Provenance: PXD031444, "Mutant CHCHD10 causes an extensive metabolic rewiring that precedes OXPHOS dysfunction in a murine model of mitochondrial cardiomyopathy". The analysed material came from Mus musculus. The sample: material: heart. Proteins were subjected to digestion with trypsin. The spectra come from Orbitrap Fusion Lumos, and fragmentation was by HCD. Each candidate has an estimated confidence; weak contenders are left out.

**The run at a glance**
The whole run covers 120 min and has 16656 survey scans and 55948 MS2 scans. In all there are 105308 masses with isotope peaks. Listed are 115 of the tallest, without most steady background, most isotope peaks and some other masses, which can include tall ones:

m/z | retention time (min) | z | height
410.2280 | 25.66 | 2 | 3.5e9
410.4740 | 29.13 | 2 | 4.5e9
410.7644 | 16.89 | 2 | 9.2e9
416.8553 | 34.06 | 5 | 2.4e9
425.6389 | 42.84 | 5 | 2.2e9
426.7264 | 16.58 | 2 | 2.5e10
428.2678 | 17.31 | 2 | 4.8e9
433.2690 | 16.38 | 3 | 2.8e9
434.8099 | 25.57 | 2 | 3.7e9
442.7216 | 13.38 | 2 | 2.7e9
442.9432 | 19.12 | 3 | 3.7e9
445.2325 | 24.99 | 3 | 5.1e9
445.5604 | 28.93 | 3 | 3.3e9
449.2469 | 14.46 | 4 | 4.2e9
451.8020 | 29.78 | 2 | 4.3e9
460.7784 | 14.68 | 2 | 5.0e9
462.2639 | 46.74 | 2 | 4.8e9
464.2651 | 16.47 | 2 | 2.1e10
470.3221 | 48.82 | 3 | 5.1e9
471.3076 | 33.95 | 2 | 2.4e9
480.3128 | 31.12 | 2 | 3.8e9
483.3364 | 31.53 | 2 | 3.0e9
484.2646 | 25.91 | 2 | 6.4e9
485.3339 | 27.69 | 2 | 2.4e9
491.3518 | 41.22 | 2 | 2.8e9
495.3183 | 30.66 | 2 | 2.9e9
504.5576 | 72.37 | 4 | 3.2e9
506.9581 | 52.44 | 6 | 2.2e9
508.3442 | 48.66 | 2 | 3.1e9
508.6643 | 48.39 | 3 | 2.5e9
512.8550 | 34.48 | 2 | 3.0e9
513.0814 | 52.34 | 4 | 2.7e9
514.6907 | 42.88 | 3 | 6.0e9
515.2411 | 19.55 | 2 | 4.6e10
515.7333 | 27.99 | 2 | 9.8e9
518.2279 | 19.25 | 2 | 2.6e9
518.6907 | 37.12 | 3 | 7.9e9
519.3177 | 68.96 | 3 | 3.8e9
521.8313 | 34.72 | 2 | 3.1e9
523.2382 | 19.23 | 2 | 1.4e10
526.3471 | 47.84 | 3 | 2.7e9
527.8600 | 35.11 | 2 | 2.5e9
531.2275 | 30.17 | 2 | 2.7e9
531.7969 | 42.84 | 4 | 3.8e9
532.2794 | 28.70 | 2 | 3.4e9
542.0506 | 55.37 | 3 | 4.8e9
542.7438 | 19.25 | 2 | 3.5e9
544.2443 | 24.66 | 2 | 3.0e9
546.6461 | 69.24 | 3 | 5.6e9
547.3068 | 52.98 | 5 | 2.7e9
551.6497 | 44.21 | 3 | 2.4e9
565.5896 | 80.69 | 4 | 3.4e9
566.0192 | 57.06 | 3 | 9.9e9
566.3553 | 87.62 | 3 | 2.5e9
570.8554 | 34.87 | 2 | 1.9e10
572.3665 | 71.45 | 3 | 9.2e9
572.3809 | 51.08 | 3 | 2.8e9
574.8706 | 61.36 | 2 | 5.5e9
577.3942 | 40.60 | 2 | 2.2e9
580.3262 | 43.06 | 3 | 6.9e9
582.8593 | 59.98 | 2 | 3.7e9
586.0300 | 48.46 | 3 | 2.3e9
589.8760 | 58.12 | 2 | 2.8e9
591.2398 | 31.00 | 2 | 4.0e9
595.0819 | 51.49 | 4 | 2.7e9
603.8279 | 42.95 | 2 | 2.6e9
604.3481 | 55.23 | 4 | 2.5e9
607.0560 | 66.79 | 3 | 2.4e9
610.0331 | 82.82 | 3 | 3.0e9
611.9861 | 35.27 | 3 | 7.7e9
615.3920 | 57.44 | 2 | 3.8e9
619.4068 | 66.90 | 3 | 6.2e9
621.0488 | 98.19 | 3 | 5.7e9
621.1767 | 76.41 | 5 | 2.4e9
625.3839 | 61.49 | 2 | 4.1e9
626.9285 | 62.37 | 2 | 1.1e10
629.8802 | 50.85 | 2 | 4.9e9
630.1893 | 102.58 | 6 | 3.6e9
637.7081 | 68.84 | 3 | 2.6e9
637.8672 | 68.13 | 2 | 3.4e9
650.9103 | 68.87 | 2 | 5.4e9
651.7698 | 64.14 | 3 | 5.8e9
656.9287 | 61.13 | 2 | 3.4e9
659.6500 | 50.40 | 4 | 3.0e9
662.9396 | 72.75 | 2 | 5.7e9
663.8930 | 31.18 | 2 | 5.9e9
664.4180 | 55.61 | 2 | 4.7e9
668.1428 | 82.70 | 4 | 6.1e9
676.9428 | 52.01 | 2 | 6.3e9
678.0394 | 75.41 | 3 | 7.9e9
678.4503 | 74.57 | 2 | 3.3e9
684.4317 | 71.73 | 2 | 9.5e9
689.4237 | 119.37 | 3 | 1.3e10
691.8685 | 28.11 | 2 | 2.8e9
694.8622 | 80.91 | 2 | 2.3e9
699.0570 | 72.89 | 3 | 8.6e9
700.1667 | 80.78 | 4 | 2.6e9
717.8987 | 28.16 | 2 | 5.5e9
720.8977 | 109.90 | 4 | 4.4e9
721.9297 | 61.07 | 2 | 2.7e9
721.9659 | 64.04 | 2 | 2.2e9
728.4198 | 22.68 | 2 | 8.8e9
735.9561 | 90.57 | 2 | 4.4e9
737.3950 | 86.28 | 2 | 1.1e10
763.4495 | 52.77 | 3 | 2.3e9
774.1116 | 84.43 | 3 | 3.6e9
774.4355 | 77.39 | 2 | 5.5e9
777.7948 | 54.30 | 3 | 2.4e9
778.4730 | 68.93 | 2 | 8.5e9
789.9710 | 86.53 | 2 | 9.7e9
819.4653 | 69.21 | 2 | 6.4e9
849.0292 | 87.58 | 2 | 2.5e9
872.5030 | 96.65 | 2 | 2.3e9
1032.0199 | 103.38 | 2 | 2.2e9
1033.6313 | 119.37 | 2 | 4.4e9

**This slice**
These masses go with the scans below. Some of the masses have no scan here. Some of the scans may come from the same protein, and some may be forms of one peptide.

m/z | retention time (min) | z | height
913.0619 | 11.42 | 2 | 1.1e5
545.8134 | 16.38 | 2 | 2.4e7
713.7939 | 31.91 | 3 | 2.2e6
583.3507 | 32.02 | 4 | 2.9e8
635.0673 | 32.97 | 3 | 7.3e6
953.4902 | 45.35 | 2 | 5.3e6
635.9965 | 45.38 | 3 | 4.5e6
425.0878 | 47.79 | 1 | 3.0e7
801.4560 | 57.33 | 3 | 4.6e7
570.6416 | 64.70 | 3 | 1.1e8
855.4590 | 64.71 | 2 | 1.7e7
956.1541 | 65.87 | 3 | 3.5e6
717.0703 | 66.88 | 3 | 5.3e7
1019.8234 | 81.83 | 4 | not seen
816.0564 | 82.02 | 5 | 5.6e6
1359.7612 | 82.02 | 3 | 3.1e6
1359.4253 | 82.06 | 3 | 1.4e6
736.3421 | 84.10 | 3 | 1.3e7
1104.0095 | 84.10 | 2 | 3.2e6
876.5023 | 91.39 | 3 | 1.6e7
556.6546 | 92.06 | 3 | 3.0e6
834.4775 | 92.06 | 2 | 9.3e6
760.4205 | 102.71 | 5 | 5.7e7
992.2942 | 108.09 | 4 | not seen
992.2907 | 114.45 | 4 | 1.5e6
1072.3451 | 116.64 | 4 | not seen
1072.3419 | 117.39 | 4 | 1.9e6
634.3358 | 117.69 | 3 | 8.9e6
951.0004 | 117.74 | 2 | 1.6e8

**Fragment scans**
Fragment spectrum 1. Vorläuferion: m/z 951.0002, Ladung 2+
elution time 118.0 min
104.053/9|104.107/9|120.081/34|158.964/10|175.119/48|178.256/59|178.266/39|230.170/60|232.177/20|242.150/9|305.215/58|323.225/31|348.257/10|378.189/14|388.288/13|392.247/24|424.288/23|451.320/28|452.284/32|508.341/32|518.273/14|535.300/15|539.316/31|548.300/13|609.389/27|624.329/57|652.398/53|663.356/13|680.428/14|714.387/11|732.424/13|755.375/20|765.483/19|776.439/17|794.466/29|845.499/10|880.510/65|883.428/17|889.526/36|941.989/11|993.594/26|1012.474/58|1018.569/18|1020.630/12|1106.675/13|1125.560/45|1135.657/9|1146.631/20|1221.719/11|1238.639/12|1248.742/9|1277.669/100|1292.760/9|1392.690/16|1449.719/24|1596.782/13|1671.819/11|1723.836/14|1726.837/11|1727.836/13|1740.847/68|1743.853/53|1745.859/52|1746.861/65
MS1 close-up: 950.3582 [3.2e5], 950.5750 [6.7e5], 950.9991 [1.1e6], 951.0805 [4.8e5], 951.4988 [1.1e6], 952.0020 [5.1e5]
Peak annotations: 175.119 -> y1 | 535.300 -> y4 | 663.356 -> y5 | 776.439 -> y6 | 889.526 -> y7 | 1018.569 -> y8 | 1146.631 -> y9 | 1277.669 -> y10 | 1392.690 -> y11 | 1449.719 -> y12 | 452.284 -> b1 | 624.329 -> b3 | 755.375 -> b4 | 883.428 -> b5 | 1012.474 -> b6 | 1125.560 -> b7 | 1238.639 -> b8 | 518.273 -> y4-NH3 | 424.288 -> a1 | 941.989 -> p-H2O^2+ | 104.053 -> imm M | 120.081 -> imm F | 305.215 -> whole tag
Putative IDs:
1. (tmtpro)-FGDMQEIIQNFVR - very high, 99%
Likely co-fragmented peptide: (tmtpro)-SFLLDLLNATGK(tmtpro)/2 at m/z 950.58, with 451.320 -> y1 | 508.341 -> y2 | 539.316 -> b2 | 609.389 -> y3 | 652.398 -> b3 | 680.428 -> y4 | 765.483 -> b4 | 794.466 -> y5 | 880.510 -> b5 | 993.594 -> b6 | 1106.675 -> b7 | 1135.657 -> y8 | 1248.742 -> y9

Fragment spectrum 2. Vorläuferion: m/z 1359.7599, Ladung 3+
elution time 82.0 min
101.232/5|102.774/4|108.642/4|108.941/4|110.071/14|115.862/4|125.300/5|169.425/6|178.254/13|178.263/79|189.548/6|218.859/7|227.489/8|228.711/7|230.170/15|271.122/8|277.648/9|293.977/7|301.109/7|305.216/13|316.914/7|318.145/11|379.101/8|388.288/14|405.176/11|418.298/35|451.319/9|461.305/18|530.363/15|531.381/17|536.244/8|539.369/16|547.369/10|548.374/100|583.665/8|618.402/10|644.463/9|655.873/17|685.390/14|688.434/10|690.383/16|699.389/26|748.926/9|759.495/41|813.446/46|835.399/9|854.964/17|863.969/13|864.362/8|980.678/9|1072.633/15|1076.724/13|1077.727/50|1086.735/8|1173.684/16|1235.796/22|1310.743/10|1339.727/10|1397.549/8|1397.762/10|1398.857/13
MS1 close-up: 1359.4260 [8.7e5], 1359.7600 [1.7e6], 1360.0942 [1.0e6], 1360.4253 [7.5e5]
Peak annotations: 451.319 -> y1 | 548.374 -> y2 | 980.678 -> y3 | 1077.727 -> y4 | 539.369 -> y4^2+ | 1235.796 -> y6 | 618.402 -> y6^2+ | 1398.857 -> y7 | 418.298 -> b1 | 531.381 -> b2 | 644.463 -> b3 | 759.495 -> b4 | 1072.633 -> b7 | 1173.684 -> b8 | 1310.743 -> b9 | 655.873 -> b9^2+ | 1397.762 -> b10 | 699.389 -> b10^2+ | 748.926 -> b11^2+ | 813.446 -> b12^2+ | 863.969 -> b13^2+ | 530.363 -> y2-H2O | 690.383 -> b10-H2O^2+ | 854.964 -> b13-H2O^2+ | 318.145 -> internal PYG | 405.176 -> internal PYGS | 688.434 -> internal GTPK(tmtpro) | 110.071 -> imm H | 305.216 -> whole tag
Putative IDs:
1. (tmtpro)-ILLDQGQTHSVETPYGSVTFTVYGTPK(tmtpro)PK(tmtpro) selected as M+1 - very high, 99%

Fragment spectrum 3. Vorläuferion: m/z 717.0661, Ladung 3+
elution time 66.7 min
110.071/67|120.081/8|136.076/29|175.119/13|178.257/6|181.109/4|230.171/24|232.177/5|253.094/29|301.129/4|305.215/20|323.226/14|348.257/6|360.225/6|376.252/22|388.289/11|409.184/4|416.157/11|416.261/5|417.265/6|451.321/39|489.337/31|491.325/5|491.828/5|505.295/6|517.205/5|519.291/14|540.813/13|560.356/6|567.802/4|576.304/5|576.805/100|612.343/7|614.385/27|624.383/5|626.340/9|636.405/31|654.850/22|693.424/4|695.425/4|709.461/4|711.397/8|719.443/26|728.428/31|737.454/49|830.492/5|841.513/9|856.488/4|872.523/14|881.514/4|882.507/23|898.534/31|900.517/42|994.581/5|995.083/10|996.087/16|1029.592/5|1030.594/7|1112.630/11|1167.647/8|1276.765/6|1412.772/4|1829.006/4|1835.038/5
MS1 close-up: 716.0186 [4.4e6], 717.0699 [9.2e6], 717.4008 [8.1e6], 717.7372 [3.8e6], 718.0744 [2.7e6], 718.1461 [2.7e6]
Peak annotations: 451.321 -> y1 | 614.385 -> y2 | 728.428 -> y3 | 841.513 -> y4 | 898.534 -> y5 | 1112.630 -> y7 | 376.252 -> b1 | 489.337 -> b2 | 636.405 -> b3 | 737.454 -> b4 | 900.517 -> b5 | 519.291 -> b6^2+ | 576.805 -> b7^2+ | 626.340 -> b8^2+ | 654.850 -> b9^2+ | 711.397 -> b10^2+ | 881.514 -> y5-NH3 | 719.443 -> b4-H2O | 882.507 -> b5-H2O | 567.802 -> b7-H2O^2+ | 348.257 -> a1 | 709.461 -> a4 | 872.523 -> a5 | 253.094 -> internal HD | 301.129 -> internal YH | 409.184 -> internal HDVG | 416.157 -> internal YHD | 517.205 -> internal TYHD | 110.071 -> imm H | 120.081 -> imm F | 136.076 -> imm Y | 305.215 -> whole tag
Putative IDs:
1. (tmtpro)-AIFTYHDVGLNYK(tmtpro) - high, 90%

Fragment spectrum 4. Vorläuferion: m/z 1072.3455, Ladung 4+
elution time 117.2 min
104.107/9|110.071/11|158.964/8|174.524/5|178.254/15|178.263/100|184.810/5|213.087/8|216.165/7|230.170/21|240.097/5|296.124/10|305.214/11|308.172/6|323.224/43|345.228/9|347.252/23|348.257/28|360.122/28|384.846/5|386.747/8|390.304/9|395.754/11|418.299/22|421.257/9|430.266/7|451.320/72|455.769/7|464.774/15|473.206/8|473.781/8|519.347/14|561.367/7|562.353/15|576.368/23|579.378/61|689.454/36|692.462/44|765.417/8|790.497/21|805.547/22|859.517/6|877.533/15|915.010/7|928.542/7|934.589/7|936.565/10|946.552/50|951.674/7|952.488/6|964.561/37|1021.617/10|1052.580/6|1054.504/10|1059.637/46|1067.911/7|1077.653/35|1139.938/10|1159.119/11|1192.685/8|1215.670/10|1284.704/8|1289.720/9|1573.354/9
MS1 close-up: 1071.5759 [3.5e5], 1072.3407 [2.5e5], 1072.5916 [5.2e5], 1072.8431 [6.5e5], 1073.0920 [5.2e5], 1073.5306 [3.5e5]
Peak annotations: 418.299 -> b1 | 519.347 -> b2 | 576.368 -> b3 | 689.454 -> b4 | 790.497 -> b5 | 877.533 -> b6 | 964.561 -> b7 | 1077.653 -> b8 | 1289.720 -> b10 | 859.517 -> b6-H2O | 946.552 -> b7-H2O | 1059.637 -> b8-H2O | 390.304 -> a1 | 936.565 -> a7 | 308.172 -> internal LGH | 421.257 -> internal ILGH | 110.071 -> imm H | 305.214 -> whole tag
Putative IDs:
1. (tmtpro)-LTGLTSSIPDMILGHLFSQEELSGNSELIQK(tmtpro)YR selected as M+1 - moderate, 80%
2. anything else - very low, 20%

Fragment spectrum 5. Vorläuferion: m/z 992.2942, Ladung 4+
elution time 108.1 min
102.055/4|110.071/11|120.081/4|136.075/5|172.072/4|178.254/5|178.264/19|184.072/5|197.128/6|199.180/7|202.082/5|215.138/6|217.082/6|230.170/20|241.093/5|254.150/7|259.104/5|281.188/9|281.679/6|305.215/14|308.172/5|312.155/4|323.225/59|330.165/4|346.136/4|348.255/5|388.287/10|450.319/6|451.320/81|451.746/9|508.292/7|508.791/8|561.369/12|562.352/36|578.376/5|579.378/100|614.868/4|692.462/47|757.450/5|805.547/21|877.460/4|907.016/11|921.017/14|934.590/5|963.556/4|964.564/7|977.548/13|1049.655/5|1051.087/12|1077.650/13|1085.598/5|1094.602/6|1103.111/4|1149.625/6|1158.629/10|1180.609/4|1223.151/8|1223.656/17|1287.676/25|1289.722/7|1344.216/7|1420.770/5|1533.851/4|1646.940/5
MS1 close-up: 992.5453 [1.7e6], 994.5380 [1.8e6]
Peak annotations: 451.320 -> y1 | 579.378 -> y2 | 692.462 -> y3 | 805.547 -> y4 | 934.590 -> y5 | 964.564 -> b7 | 1077.650 -> b8 | 1289.722 -> b10 | 1420.770 -> b11 | 1533.851 -> b12 | 1646.940 -> b13 | 921.017 -> b15^2+ | 977.548 -> b16^2+ | 1051.087 -> b17^2+ | 1094.602 -> b18^2+ | 1158.629 -> b19^2+ | 1223.151 -> b20^2+ | 1287.676 -> b21^2+ | 1344.216 -> b22^2+ | 561.369 -> y2-H2O | 562.352 -> y2-NH3 | 281.679 -> y2-NH3^2+ | 1085.598 -> b18-H2O^2+ | 1149.625 -> b19-H2O^2+ | 1049.655 -> a8 | 172.072 -> internal GN | 184.072 -> internal NS-H2O | 197.128 -> internal LT-H2O | 202.082 -> internal NS | 215.138 -> internal LT | 217.082 -> internal SE | 241.093 -> internal SGN-H2O | 259.104 -> internal SGN | 308.172 -> internal LGH | 312.155 -> internal ELS-H2O | 330.165 -> internal ELS | 346.136 -> internal SGNS | 102.055 -> imm E | 110.071 -> imm H | 120.081 -> imm F | 305.215 -> whole tag | 1223.656 -> b20^2+ isotope
Putative IDs:
1. (tmtpro)-LTGLTSSIPDMILGHLFSQEELSGNSELIQK(tmtpro) - very high, 99%

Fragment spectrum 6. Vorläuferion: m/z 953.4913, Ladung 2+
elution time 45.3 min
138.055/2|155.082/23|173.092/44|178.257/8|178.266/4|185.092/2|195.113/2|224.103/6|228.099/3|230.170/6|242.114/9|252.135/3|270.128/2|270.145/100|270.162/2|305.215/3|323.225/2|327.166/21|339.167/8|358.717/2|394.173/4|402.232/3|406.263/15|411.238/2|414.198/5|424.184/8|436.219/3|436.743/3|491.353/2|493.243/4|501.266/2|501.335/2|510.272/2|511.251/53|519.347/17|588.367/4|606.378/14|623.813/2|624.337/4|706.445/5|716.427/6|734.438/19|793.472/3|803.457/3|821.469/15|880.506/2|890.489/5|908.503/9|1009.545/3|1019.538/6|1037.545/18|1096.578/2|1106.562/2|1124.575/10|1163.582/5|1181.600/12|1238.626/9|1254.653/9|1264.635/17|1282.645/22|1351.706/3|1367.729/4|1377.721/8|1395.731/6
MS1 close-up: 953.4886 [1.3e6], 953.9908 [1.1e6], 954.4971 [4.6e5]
Peak annotations: 173.092 -> y2 | 270.145 -> y3 | 327.166 -> y4 | 414.198 -> y5 | 511.251 -> y6 | 624.337 -> y7 | 406.263 -> b1 | 519.347 -> b2 | 606.378 -> b3 | 734.438 -> b4 | 821.469 -> b5 | 908.503 -> b6 | 1037.545 -> b7 | 1124.575 -> b8 | 1181.600 -> b9 | 1282.645 -> b10 | 1395.731 -> b11 | 155.082 -> y2-H2O | 252.135 -> y3-H2O | 493.243 -> y6-H2O | 501.335 -> b2-H2O | 588.367 -> b3-H2O | 716.427 -> b4-H2O | 803.457 -> b5-H2O | 890.489 -> b6-H2O | 1019.538 -> b7-H2O | 1106.562 -> b8-H2O | 1163.582 -> b9-H2O | 1264.635 -> b10-H2O | 1377.721 -> b11-H2O | 491.353 -> a2 | 706.445 -> a4 | 793.472 -> a5 | 880.506 -> a6 | 1009.545 -> a7 | 1096.578 -> a8 | 1254.653 -> a10 | 1367.729 -> a11 | 185.092 -> internal PS | 195.113 -> internal PP | 224.103 -> internal PSG-H2O | 242.114 -> internal PSG | 339.167 -> internal PSGP | 436.219 -> internal PSGPP | 305.215 -> whole tag
Putative IDs:
1. (tmtpro)-TLSQSSESGTLPSGPPG - very high, 99%

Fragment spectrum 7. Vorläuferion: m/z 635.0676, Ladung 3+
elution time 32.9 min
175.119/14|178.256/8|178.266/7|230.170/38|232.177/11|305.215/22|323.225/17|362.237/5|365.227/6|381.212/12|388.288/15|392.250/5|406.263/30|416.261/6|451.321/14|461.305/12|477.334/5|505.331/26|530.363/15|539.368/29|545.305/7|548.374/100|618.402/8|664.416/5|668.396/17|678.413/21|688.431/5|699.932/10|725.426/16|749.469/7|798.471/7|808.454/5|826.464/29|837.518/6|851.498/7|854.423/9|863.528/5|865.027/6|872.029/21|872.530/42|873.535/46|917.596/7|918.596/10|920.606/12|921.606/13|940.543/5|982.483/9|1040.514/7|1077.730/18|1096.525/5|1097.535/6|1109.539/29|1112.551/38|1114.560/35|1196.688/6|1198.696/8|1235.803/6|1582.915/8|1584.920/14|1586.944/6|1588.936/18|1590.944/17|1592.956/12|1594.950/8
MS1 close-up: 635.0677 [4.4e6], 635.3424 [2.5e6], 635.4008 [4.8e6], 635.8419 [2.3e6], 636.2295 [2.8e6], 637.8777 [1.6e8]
Peak annotations: 451.321 -> y1 | 548.374 -> y2 | 1077.730 -> y4 | 539.368 -> y4^2+ | 1235.803 -> y6 | 618.402 -> y6^2+ | 699.932 -> y7^2+ | 749.469 -> y8^2+ | 406.263 -> b1 | 505.331 -> b2 | 668.396 -> b3 | 826.464 -> b5 | 678.413 -> b7^2+ | 530.363 -> y2-H2O | 808.454 -> b5-H2O | 477.334 -> a2 | 798.471 -> a5 | 688.431 -> internal GTPK(tmtpro) | 305.215 -> whole tag
Putative IDs:
1. (tmtpro)-TVYGTPK(tmtpro)PK(tmtpro) - very high, 99%

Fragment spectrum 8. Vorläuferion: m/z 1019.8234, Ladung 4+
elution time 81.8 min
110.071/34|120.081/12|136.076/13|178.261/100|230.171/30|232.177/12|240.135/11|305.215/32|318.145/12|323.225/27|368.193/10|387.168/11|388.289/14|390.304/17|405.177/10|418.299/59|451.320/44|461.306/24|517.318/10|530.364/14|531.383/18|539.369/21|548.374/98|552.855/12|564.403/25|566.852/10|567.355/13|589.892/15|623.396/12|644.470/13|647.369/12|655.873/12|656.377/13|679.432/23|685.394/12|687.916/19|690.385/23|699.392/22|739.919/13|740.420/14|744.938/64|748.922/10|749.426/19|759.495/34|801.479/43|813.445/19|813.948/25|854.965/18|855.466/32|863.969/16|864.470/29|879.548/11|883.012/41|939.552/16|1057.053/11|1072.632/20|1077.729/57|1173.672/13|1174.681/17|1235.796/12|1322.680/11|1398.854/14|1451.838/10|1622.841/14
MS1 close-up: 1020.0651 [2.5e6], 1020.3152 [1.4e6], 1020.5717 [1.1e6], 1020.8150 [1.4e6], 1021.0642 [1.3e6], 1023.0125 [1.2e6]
Relative to scan 7, this peptide measures about 2173.08 Da heavier. Recurring here: that scan's y1, y2, y4, y4^2+ and y6.
Peak annotations: 451.320 -> y1 | 548.374 -> y2 | 1077.729 -> y4 | 539.369 -> y4^2+ | 589.892 -> y5^2+ | 1235.796 -> y6 | 1398.854 -> y7 | 418.299 -> b1 | 531.383 -> b2 | 644.470 -> b3 | 759.495 -> b4 | 1072.632 -> b7 | 1173.672 -> b8 | 655.873 -> b9^2+ | 699.392 -> b10^2+ | 748.922 -> b11^2+ | 813.445 -> b12^2+ | 863.969 -> b13^2+ | 530.364 -> y2-H2O | 690.385 -> b10-H2O^2+ | 739.919 -> b11-H2O^2+ | 854.965 -> b13-H2O^2+ | 1057.053 -> b17-H2O^2+ | 390.304 -> a1 | 318.145 -> internal PYG | 405.177 -> internal PYGS | 110.071 -> imm H | 120.081 -> imm F | 136.076 -> imm Y | 305.215 -> whole tag | 656.377 -> b9^2+ isotope | 740.420 -> b11-H2O^2+ isotope | 813.948 -> b12^2+ isotope | 855.466 -> b13-H2O^2+ isotope | 864.470 -> b13^2+ isotope | 1174.681 -> b8 isotope
Putative IDs:
1. (tmtpro)-ILLDQGQTHSVETPYGSVTFTVYGTPK(tmtpro)PK(tmtpro) - very high, 99%

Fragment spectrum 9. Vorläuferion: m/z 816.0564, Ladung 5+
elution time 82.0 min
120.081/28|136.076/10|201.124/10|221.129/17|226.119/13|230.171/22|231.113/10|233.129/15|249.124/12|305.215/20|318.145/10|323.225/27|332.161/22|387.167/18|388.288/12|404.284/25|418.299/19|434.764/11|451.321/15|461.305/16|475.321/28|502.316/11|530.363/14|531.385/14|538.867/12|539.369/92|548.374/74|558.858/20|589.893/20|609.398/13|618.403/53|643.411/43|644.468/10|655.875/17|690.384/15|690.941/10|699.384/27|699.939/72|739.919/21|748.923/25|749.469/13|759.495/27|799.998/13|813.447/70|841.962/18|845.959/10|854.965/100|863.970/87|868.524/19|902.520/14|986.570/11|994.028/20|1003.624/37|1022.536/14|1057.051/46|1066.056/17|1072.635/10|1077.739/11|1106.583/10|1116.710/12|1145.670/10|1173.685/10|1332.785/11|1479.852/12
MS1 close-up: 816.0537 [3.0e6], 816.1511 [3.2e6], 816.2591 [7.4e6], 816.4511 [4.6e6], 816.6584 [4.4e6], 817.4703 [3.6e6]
Same neutral mass as scan 8, in a different charge state and at about the same time. Recurring here: scan 8's b11^2+, b12^2+, b13^2+, y1, y2, y4, y4^2+ and y5^2+.
Peak annotations: 451.321 -> y1 | 548.374 -> y2 | 1077.739 -> y4 | 539.369 -> y4^2+ | 589.893 -> y5^2+ | 618.403 -> y6^2+ | 699.939 -> y7^2+ | 749.469 -> y8^2+ | 799.998 -> y9^2+ | 418.299 -> b1 | 531.385 -> b2 | 644.468 -> b3 | 759.495 -> b4 | 1072.635 -> b7 | 1173.685 -> b8 | 655.875 -> b9^2+ | 699.384 -> b10^2+ | 748.923 -> b11^2+ | 813.447 -> b12^2+ | 863.970 -> b13^2+ | 994.028 -> b15^2+ | 1022.536 -> b16^2+ | 1066.056 -> b17^2+ | 530.363 -> y2-H2O | 609.398 -> y6-H2O^2+ | 690.384 -> b10-H2O^2+ | 739.919 -> b11-H2O^2+ | 854.965 -> b13-H2O^2+ | 1057.051 -> b17-H2O^2+ | 201.124 -> internal VT | 221.129 -> internal TF-CO | 231.113 -> internal TF-H2O | 249.124 -> internal TF | 318.145 -> internal PYG | 120.081 -> imm F | 136.076 -> imm Y | 305.215 -> whole tag
Putative IDs:
1. (tmtpro)-ILLDQGQTHSVETPYGSVTFTVYGTPK(tmtpro)PK(tmtpro) - very high, 99%

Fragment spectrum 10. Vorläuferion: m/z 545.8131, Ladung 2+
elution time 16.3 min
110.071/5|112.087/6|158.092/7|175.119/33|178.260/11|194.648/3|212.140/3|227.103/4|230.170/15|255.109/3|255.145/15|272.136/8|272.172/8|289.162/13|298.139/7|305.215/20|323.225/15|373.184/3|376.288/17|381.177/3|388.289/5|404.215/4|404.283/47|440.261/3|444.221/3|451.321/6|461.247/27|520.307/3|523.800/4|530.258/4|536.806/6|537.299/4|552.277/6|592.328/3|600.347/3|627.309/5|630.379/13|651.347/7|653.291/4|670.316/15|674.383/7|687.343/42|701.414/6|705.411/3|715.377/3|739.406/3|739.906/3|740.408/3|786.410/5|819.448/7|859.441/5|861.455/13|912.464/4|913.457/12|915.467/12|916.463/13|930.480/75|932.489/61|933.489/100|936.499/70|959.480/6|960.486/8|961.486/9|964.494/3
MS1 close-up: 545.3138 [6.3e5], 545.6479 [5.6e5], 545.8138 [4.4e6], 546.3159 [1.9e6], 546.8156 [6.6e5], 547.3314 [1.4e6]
Peak annotations: 175.119 -> y1 | 289.162 -> y2 | 461.247 -> y4 | 687.343 -> y6 | 404.283 -> b1 | 630.379 -> b3 | 701.414 -> b4 | 158.092 -> y1-NH3 | 272.136 -> y2-NH3 | 373.184 -> y3-NH3 | 444.221 -> y4-NH3 | 670.316 -> y6-NH3 | 376.288 -> a1 | 536.806 -> p-H2O^2+ | 537.299 -> p-NH3^2+ | 298.139 -> internal PEA | 112.087 -> imm R-NH3 | 305.215 -> whole tag
Putative IDs:
1. (tmtpro)-VPEATNR - high, 95%

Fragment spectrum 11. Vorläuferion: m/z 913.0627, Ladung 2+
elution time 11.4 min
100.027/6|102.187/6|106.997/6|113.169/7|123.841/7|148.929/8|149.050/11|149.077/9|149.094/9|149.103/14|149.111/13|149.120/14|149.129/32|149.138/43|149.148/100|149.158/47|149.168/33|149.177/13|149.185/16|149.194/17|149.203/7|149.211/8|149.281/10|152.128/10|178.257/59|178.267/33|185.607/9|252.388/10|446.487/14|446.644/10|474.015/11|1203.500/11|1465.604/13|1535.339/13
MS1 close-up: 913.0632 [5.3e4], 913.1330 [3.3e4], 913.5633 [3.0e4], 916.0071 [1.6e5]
Peak annotations: -
Putative IDs: no confident match

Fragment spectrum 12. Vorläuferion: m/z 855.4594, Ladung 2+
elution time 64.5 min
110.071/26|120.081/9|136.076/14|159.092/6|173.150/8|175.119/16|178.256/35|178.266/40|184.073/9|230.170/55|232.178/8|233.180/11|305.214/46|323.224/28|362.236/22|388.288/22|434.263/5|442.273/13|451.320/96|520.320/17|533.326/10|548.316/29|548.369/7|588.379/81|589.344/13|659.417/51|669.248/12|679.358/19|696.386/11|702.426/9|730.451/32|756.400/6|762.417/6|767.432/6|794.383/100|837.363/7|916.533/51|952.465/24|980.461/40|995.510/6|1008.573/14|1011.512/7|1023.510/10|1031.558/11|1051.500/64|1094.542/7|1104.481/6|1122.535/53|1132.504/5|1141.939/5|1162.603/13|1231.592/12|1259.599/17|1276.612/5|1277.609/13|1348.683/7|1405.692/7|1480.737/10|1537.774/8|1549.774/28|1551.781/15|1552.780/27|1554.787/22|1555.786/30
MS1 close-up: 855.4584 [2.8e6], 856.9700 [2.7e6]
Peak annotations: 451.320 -> y1 | 588.379 -> y2 | 659.417 -> y3 | 730.451 -> y4 | 916.533 -> y5 | 1031.558 -> y6 | 1162.603 -> y7 | 1348.683 -> y8 | 362.236 -> b1 | 548.316 -> b2 | 679.358 -> b3 | 794.383 -> b4 | 980.461 -> b5 | 1051.500 -> b6 | 1122.535 -> b7 | 1259.599 -> b8 | 520.320 -> a2 | 952.465 -> a5 | 1023.510 -> a6 | 1094.542 -> a7 | 110.071 -> imm H | 159.092 -> imm W | 305.214 -> whole tag
Putative IDs:
1. (tmtpro)-GWMDWAAHK(tmtpro) - very high, 99%

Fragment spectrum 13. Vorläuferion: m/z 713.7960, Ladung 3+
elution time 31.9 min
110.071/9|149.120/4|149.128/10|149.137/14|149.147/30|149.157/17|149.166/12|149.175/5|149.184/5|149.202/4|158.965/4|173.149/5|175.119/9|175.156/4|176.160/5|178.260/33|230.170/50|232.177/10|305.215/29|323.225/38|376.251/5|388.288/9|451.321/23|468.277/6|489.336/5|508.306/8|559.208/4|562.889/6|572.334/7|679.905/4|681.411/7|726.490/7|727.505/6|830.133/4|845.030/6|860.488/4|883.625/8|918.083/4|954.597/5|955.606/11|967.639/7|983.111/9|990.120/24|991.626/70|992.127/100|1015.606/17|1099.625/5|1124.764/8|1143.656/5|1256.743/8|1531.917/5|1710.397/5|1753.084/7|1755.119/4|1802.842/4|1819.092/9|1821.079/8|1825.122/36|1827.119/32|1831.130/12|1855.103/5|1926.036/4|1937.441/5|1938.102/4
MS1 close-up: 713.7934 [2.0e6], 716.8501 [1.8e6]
Peak annotations: 451.321 -> y1 | 883.625 -> y2 | 1124.764 -> y4 | 562.889 -> y4^2+ | 468.277 -> b1 | 1015.606 -> b3 | 508.306 -> b3^2+ | 1143.656 -> b4 | 572.334 -> b4^2+ | 1256.743 -> b5 | 845.030 -> b6^2+ | 305.215 -> whole tag
Putative IDs:
1. (tmtpro)-YK(tmtpro)DQIK(tmtpro)K(tmtpro) - high, 90%

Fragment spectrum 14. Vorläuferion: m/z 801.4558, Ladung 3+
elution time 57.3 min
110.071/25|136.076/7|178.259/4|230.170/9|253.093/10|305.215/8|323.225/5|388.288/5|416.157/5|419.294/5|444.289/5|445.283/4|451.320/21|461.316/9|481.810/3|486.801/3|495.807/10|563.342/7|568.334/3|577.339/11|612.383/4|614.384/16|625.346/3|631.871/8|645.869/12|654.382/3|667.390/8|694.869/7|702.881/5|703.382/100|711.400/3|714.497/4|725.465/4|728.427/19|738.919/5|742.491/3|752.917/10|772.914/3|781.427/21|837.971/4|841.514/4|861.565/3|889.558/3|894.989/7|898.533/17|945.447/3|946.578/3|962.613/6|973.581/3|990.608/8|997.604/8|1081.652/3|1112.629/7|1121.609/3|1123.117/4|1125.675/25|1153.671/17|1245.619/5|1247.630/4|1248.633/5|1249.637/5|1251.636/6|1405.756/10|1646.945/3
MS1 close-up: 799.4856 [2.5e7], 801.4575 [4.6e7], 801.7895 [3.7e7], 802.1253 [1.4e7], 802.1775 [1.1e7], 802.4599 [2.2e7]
Against scan 3, the neutral mass is about 253.17 Da heavier. Recurring here: that scan's y1, y2, y3, y4, y5 and y7. Moved by the same mass, divided by the ion's charge: scan 3's b2 to 742.491 (b4 here), b3 to 889.558 (b5 here), b4 to 990.608 (b6 here), b5 to 1153.671 (b7 here), b6^2+ to 645.869 (b8^2+ here).
Peak annotations: 451.320 -> y1 | 614.384 -> y2 | 728.427 -> y3 | 841.514 -> y4 | 898.533 -> y5 | 997.604 -> y6 | 1112.629 -> y7 | 625.346 -> y8^2+ | 461.316 -> b1 | 742.491 -> b4 | 889.558 -> b5 | 445.283 -> b5^2+ | 990.608 -> b6 | 495.807 -> b6^2+ | 1153.671 -> b7 | 577.339 -> b7^2+ | 645.869 -> b8^2+ | 1405.756 -> b9 | 703.382 -> b9^2+ | 752.917 -> b10^2+ | 781.427 -> b11^2+ | 837.971 -> b12^2+ | 894.989 -> b13^2+ | 711.400 -> y3-NH3 | 612.383 -> b3-NH3 | 725.465 -> b4-NH3 | 973.581 -> b6-NH3 | 486.801 -> b6-H2O^2+ | 568.334 -> b7-H2O^2+ | 694.869 -> b9-NH3^2+ | 772.914 -> b11-NH3^2+ | 714.497 -> a4 | 861.565 -> a5 | 962.613 -> a6 | 1125.675 -> a7 | 253.093 -> internal HD | 416.157 -> internal YHD | 110.071 -> imm H | 136.076 -> imm Y | 305.215 -> whole tag
Putative IDs:
1. (tmtpro)-RPAIFTYHDVGLNYK(tmtpro) - very high, 99%

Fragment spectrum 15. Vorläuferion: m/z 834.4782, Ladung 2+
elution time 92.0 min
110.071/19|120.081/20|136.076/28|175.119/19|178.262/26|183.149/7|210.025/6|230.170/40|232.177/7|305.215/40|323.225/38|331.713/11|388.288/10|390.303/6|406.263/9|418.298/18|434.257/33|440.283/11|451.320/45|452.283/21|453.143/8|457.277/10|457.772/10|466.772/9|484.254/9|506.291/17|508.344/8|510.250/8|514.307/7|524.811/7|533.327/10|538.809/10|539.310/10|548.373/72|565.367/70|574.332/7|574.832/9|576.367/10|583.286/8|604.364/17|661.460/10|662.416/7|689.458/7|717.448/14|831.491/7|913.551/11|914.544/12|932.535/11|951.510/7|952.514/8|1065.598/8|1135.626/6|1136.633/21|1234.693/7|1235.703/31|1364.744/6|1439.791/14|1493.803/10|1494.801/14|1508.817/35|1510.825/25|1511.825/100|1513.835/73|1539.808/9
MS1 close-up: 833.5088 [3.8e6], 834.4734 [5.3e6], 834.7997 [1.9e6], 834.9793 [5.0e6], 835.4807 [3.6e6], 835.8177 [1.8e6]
Peak annotations: 175.119 -> y1 | 510.250 -> y4 | 951.510 -> y8 | 1135.626 -> y10 | 1234.693 -> y11 | 434.257 -> b1 | 533.327 -> b2 | 604.364 -> b3 | 717.448 -> b4 | 831.491 -> b5 | 932.535 -> b6 | 406.263 -> a1 | 576.367 -> a3 | 689.458 -> a4 | 120.081 -> imm F | 305.215 -> whole tag | 952.514 -> y8 isotope
Putative IDs:
1. (tmtpro)-EVALNTIIFMGR - very high, 99%

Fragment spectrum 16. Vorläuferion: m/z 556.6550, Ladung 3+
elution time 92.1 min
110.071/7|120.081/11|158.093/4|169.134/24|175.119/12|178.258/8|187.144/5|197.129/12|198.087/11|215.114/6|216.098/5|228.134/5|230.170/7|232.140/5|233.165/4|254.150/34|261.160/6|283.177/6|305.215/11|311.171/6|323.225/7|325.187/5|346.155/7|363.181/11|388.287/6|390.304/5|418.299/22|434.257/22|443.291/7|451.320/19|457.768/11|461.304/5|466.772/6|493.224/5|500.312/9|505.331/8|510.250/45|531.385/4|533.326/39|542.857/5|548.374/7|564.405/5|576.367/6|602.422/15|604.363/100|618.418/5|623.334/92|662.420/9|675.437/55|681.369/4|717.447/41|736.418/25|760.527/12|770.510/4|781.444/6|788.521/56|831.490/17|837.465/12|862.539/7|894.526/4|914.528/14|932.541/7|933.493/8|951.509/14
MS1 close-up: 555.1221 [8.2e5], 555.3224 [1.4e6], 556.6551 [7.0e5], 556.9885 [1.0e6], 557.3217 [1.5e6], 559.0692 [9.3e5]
Same neutral mass as scan 15, in a different charge state and at about the same time. The peaks in common include scan 15's b2, b3, b4, b5, b6, y1, y4 and y8.
Peak annotations: 175.119 -> y1 | 232.140 -> y2 | 363.181 -> y3 | 510.250 -> y4 | 623.334 -> y5 | 736.418 -> y6 | 837.465 -> y7 | 951.509 -> y8 | 434.257 -> b1 | 533.326 -> b2 | 604.363 -> b3 | 717.447 -> b4 | 831.490 -> b5 | 932.541 -> b6 | 158.093 -> y1-NH3 | 215.114 -> y2-NH3 | 346.155 -> y3-NH3 | 493.224 -> y4-NH3 | 933.493 -> y8-H2O | 914.528 -> b6-H2O | 505.331 -> a2 | 576.367 -> a3 | 198.087 -> internal NT-H2O | 216.098 -> internal NT | 228.134 -> internal LN | 233.165 -> internal IF-CO | 261.160 -> internal IF | 120.081 -> imm F | 305.215 -> whole tag
Putative IDs:
1. (tmtpro)-EVALNTIIFMGR - very high, 99%

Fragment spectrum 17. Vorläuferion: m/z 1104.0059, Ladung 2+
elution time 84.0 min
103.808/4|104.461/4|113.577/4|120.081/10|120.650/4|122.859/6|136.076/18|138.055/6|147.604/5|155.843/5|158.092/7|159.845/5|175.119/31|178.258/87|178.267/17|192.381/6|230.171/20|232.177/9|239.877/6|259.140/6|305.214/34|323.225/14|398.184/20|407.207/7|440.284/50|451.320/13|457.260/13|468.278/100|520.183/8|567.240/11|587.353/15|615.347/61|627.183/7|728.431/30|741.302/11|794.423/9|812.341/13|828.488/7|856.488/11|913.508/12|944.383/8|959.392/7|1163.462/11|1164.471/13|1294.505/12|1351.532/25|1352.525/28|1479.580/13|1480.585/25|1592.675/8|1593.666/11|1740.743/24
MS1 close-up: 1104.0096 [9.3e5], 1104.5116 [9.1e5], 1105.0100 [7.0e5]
Peak annotations: 175.119 -> y1 | 407.207 -> y3 | 567.240 -> y4 | 741.302 -> y6 | 812.341 -> y7 | 1163.462 -> y10 | 1294.505 -> y11 | 1351.532 -> y12 | 1479.580 -> y13 | 1592.675 -> y14 | 468.278 -> b1 | 615.347 -> b2 | 728.431 -> b3 | 856.488 -> b4 | 913.508 -> b5 | 158.092 -> y1-NH3 | 259.140 -> y2-NH3 | 440.284 -> a1 | 587.353 -> a2 | 120.081 -> imm F | 136.076 -> imm Y | 305.214 -> whole tag | 1164.471 -> y10 isotope | 1352.525 -> y12 isotope | 1593.666 -> y14 isotope
Putative IDs:
1. (tmtpro)-YFLQGMGYMASSC(cam)MTR - very high, 99%

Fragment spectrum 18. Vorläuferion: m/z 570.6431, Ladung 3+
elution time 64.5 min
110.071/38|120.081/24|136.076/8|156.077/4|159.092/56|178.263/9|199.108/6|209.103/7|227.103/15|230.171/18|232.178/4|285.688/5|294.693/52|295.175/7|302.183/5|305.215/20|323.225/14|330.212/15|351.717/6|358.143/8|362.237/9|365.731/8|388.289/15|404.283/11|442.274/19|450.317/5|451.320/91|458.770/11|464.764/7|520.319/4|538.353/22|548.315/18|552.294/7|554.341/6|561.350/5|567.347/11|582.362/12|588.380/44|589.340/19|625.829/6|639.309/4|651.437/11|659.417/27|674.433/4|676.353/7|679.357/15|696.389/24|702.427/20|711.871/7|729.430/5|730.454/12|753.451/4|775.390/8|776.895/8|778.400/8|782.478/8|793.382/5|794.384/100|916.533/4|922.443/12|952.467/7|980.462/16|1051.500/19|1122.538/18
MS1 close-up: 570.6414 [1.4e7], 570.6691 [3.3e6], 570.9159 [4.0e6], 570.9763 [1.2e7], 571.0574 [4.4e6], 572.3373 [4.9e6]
Same neutral mass as scan 12, at another charge and at about the same time. Recurring here: that scan's b5, b6, b7, y1, y2, y3, y4 and y5.
Peak annotations: 451.320 -> y1 | 588.380 -> y2 | 294.693 -> y2^2+ | 659.417 -> y3 | 330.212 -> y3^2+ | 730.454 -> y4 | 365.731 -> y4^2+ | 916.533 -> y5 | 458.770 -> y5^2+ | 362.237 -> b1 | 548.315 -> b2 | 679.357 -> b3 | 794.384 -> b4 | 980.462 -> b5 | 1051.500 -> b6 | 1122.538 -> b7 | 520.319 -> a2 | 952.467 -> a5 | 209.103 -> internal AH | 110.071 -> imm H | 159.092 -> imm W | 305.215 -> whole tag
Putative IDs:
1. (tmtpro)-GWMDWAAHK(tmtpro) - very high, 99%

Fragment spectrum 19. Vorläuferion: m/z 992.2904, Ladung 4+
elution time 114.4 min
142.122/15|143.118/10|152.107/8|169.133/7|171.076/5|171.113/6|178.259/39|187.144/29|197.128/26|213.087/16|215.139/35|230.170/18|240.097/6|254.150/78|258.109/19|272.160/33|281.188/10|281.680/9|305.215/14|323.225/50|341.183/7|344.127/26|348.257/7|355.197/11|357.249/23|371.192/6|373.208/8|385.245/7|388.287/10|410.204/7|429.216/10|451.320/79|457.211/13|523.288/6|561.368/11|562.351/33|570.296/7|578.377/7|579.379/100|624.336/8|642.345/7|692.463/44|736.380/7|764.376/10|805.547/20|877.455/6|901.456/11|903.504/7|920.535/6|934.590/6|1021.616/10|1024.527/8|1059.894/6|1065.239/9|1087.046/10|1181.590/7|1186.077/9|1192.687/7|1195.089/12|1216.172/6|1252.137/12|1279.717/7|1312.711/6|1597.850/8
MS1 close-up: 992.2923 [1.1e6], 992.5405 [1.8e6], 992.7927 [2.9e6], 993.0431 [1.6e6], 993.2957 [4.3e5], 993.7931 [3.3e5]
Same precursor as scan 5, but 6 min later. The peaks in common include scan 5's y1, y2, y3, y4 and y5.
Peak annotations: 451.320 -> y1 | 579.379 -> y2 | 692.463 -> y3 | 805.547 -> y4 | 934.590 -> y5 | 1021.616 -> y6 | 1192.687 -> y8 | 1279.717 -> y9 | 561.368 -> y2-H2O | 562.351 -> y2-NH3 | 281.680 -> y2-NH3^2+ | 254.150 -> internal TGL-H2O | 272.160 -> internal TGL | 344.127 -> internal PDM | 373.208 -> internal TGLT | 457.211 -> internal IPDM | 570.296 -> internal PDMIL | 305.215 -> whole tag
Putative IDs:
1. (tmtpro)-LTGLTSSIPDMILGHLFSQEELSGNSELIQK(tmtpro) - high, 90%

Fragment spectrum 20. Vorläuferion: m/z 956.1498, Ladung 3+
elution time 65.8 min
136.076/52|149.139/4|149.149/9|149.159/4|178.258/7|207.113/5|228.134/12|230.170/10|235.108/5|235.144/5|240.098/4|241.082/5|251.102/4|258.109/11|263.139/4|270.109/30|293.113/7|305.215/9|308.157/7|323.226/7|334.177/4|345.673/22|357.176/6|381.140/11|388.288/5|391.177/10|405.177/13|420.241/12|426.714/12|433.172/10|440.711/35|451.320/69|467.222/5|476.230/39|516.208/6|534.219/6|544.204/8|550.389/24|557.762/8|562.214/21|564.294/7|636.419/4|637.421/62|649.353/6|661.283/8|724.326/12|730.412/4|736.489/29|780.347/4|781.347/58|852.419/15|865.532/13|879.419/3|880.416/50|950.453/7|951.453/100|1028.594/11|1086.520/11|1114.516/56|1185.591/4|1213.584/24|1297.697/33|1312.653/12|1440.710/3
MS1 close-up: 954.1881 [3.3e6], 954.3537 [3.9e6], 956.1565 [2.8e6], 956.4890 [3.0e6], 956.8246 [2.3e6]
Peak annotations: 451.320 -> y1 | 550.389 -> y2 | 637.421 -> y3 | 736.489 -> y4 | 865.532 -> y5 | 1028.594 -> y6 | 1297.697 -> y9 | 649.353 -> y9^2+ | 420.241 -> b1 | 564.294 -> b3 | 724.326 -> b4 | 781.347 -> b5 | 880.416 -> b6 | 951.453 -> b7 | 1114.516 -> b8 | 1213.584 -> b9 | 1312.653 -> b10 | 1440.710 -> b11 | 852.419 -> a6 | 1086.520 -> a8 | 1185.591 -> a9 | 207.113 -> internal AY-CO | 228.134 -> internal VQ | 235.108 -> internal AY | 235.144 -> internal YV-CO | 240.098 -> internal QE-H2O | 258.109 -> internal QE | 263.139 -> internal YV | 270.109 -> internal PGD | 293.113 -> internal YE | 334.177 -> internal VAY | 357.176 -> internal VQE | 433.172 -> internal PGDY | 562.214 -> internal PGDYE | 661.283 -> internal PGDYEV | 136.076 -> imm Y | 305.215 -> whole tag
Putative IDs:
1. (tmtpro)-DGSC(cam)GVAYVVQEPGDYEVSVK(tmtpro) - very high, 99%

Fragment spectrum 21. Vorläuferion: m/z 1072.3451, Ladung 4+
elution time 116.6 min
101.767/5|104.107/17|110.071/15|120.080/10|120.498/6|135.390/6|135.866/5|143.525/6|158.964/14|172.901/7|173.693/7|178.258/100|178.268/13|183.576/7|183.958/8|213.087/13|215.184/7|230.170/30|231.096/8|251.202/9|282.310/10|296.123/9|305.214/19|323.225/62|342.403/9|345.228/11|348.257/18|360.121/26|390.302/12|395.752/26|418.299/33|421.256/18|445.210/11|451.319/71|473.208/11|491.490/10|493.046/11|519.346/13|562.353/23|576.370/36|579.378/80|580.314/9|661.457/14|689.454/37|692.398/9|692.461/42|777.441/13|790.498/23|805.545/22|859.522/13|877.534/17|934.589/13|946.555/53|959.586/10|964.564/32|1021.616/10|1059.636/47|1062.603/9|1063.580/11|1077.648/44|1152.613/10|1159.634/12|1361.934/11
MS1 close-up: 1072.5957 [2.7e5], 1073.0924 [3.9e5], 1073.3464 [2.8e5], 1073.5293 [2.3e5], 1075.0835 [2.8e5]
Peak annotations: 418.299 -> b1 | 519.346 -> b2 | 576.370 -> b3 | 689.454 -> b4 | 790.498 -> b5 | 877.534 -> b6 | 964.564 -> b7 | 1077.648 -> b8 | 859.522 -> b6-H2O | 946.555 -> b7-H2O | 1059.636 -> b8-H2O | 390.302 -> a1 | 661.457 -> a4 | 421.256 -> internal ILGH | 110.071 -> imm H | 120.080 -> imm F | 305.214 -> whole tag
Putative IDs:
1. (tmtpro)-LTGLTSSIPDMILGHLFSQEELSGNSELIQK(tmtpro)YR selected as M+1 - moderate, 80%
2. anything else - very low, 20%

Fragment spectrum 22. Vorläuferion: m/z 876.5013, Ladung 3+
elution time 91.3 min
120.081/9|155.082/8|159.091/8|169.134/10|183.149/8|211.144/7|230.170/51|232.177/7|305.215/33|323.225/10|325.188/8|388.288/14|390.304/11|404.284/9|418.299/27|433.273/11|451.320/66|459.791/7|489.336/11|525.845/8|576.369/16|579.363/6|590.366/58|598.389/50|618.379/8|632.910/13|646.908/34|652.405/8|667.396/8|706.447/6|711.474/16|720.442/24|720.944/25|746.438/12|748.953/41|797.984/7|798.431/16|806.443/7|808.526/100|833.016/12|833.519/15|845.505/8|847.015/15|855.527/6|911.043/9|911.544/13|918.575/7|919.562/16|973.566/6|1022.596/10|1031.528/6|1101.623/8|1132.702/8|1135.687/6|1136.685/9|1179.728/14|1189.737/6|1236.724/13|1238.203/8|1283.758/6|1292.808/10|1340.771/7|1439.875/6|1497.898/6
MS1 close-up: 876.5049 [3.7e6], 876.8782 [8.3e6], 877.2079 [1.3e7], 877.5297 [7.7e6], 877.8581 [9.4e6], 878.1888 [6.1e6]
Peak annotations: 451.320 -> y1 | 667.396 -> y3 | 911.544 -> y10^2+ | 433.273 -> b1 | 806.443 -> b4 | 120.081 -> imm F | 305.215 -> whole tag
Putative IDs:
1. (tmtpro)-QLMEVFK(tmtpro)FDTISEK(tmtpro) - high, 90%
Likely co-fragmented peptide: (tmtpro)-IAK(tmtpro)EEIFGPVQPLFK(tmtpro)/3 at m/z 876.88, with 489.336 -> b2 | 598.389 -> y2 | 711.474 -> y3 | 808.526 -> y4 | 1132.702 -> y7 | 1179.728 -> b5 | 1189.737 -> y8 | 1292.808 -> b6 | 1439.875 -> b7

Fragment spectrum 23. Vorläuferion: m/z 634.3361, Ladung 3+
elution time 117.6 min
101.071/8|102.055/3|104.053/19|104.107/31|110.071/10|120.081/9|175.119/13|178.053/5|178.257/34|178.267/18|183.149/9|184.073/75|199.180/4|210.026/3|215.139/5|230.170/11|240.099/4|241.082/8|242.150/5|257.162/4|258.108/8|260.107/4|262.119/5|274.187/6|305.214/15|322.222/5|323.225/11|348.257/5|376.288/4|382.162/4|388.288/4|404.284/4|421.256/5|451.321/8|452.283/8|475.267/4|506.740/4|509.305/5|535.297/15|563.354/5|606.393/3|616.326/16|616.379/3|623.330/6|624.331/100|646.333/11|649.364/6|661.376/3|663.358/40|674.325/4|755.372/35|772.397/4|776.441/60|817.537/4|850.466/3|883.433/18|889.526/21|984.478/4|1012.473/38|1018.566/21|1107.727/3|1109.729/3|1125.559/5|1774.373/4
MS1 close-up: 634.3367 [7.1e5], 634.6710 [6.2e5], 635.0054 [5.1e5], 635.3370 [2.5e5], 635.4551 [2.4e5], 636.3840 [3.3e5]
The same neutral mass as scan 1, in a different charge state and at about the same time. The peaks in common include scan 1's b6, b7, y1, y4, y5, y6, y7 and y8.
Peak annotations: 175.119 -> y1 | 274.187 -> y2 | 421.256 -> y3 | 535.297 -> y4 | 663.358 -> y5 | 776.441 -> y6 | 889.526 -> y7 | 1018.566 -> y8 | 452.283 -> b1 | 509.305 -> b2 | 624.331 -> b3 | 755.372 -> b4 | 883.433 -> b5 | 1012.473 -> b6 | 1125.559 -> b7 | 257.162 -> y2-NH3 | 646.333 -> y5-NH3 | 984.478 -> a6 | 240.099 -> internal QE-H2O | 242.150 -> internal IQ | 258.108 -> internal QE | 260.107 -> internal MQ | 262.119 -> internal NF | 101.071 -> imm Q | 102.055 -> imm E | 104.053 -> imm M | 120.081 -> imm F | 305.214 -> whole tag
Putative IDs:
1. (tmtpro)-FGDMQEIIQNFVR - very high, 99%

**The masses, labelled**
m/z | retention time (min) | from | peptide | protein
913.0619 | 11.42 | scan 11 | unlabelled | -
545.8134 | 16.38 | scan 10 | (tmtpro)-VPEATNR | Serpinc1
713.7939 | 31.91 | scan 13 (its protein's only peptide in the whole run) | (tmtpro)-YK(tmtpro)DQIK(tmtpro)K(tmtpro) | Chmp5 (rests on one peptide)
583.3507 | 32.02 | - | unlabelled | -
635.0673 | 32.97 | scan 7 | (tmtpro)-TVYGTPK(tmtpro)PK(tmtpro) | Ndrg2
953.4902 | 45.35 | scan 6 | (tmtpro)-TLSQSSESGTLPSGPPG | Ndrg2
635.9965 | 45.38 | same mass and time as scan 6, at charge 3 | (tmtpro)-TLSQSSESGTLPSGPPG | Ndrg2
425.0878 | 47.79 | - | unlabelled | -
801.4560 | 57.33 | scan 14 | (tmtpro)-RPAIFTYHDVGLNYK(tmtpro) | Ndrg2
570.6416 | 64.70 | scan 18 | (tmtpro)-GWMDWAAHK(tmtpro) | Ndrg2
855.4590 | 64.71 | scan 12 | (tmtpro)-GWMDWAAHK(tmtpro) | Ndrg2
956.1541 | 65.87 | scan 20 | (tmtpro)-DGSC(cam)GVAYVVQEPGDYEVSVK(tmtpro) | Flna
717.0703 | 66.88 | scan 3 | (tmtpro)-AIFTYHDVGLNYK(tmtpro) | Ndrg2
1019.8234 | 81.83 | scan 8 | (tmtpro)-ILLDQGQTHSVETPYGSVTFTVYGTPK(tmtpro)PK(tmtpro) | Ndrg2
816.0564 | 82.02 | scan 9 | (tmtpro)-ILLDQGQTHSVETPYGSVTFTVYGTPK(tmtpro)PK(tmtpro) | Ndrg2
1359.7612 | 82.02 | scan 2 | (tmtpro)-ILLDQGQTHSVETPYGSVTFTVYGTPK(tmtpro)PK(tmtpro) selected as M+1 | Ndrg2
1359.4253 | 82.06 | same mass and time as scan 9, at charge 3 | (tmtpro)-ILLDQGQTHSVETPYGSVTFTVYGTPK(tmtpro)PK(tmtpro) | Ndrg2
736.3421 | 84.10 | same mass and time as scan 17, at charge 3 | (tmtpro)-YFLQGMGYMASSC(cam)MTR | Ndrg2
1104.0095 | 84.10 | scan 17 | (tmtpro)-YFLQGMGYMASSC(cam)MTR | Ndrg2
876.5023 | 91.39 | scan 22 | (tmtpro)-QLMEVFK(tmtpro)FDTISEK(tmtpro) | Serpinc1
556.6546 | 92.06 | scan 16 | (tmtpro)-EVALNTIIFMGR | Serpinc1
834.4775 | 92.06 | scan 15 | (tmtpro)-EVALNTIIFMGR | Serpinc1
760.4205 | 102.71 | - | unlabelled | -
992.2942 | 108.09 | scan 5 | (tmtpro)-LTGLTSSIPDMILGHLFSQEELSGNSELIQK(tmtpro) | Ndrg2
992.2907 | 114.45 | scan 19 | (tmtpro)-LTGLTSSIPDMILGHLFSQEELSGNSELIQK(tmtpro) | Ndrg2
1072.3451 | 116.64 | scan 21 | (tmtpro)-LTGLTSSIPDMILGHLFSQEELSGNSELIQK(tmtpro)YR selected as M+1 (uncertain) | Ndrg2, if the peptide is right
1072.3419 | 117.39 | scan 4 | (tmtpro)-LTGLTSSIPDMILGHLFSQEELSGNSELIQK(tmtpro)YR selected as M+1 (uncertain) | Ndrg2, if the peptide is right
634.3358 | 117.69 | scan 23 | (tmtpro)-FGDMQEIIQNFVR | Ndrg2
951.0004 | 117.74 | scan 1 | (tmtpro)-FGDMQEIIQNFVR | Ndrg2

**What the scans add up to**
- Scans 1, 2, 3, 5, 6, 7, 8, 9, 12, 14, 17, 18, 19 and 23: 9 peptides of Protein NDRG2 (Ndrg2, Q9QYG0). These scans cover residues 33-76, 85-97, 177-216, 309-324 and 348-364 of its 371 residues. Scans 4 and 21 may belong here too.
- Scans 10, 15, 16 and 22: 3 peptides of Antithrombin-III (Serpinc1, P32261). These scans cover residues 73-79, 134-147 and 447-458 of its 465 residues.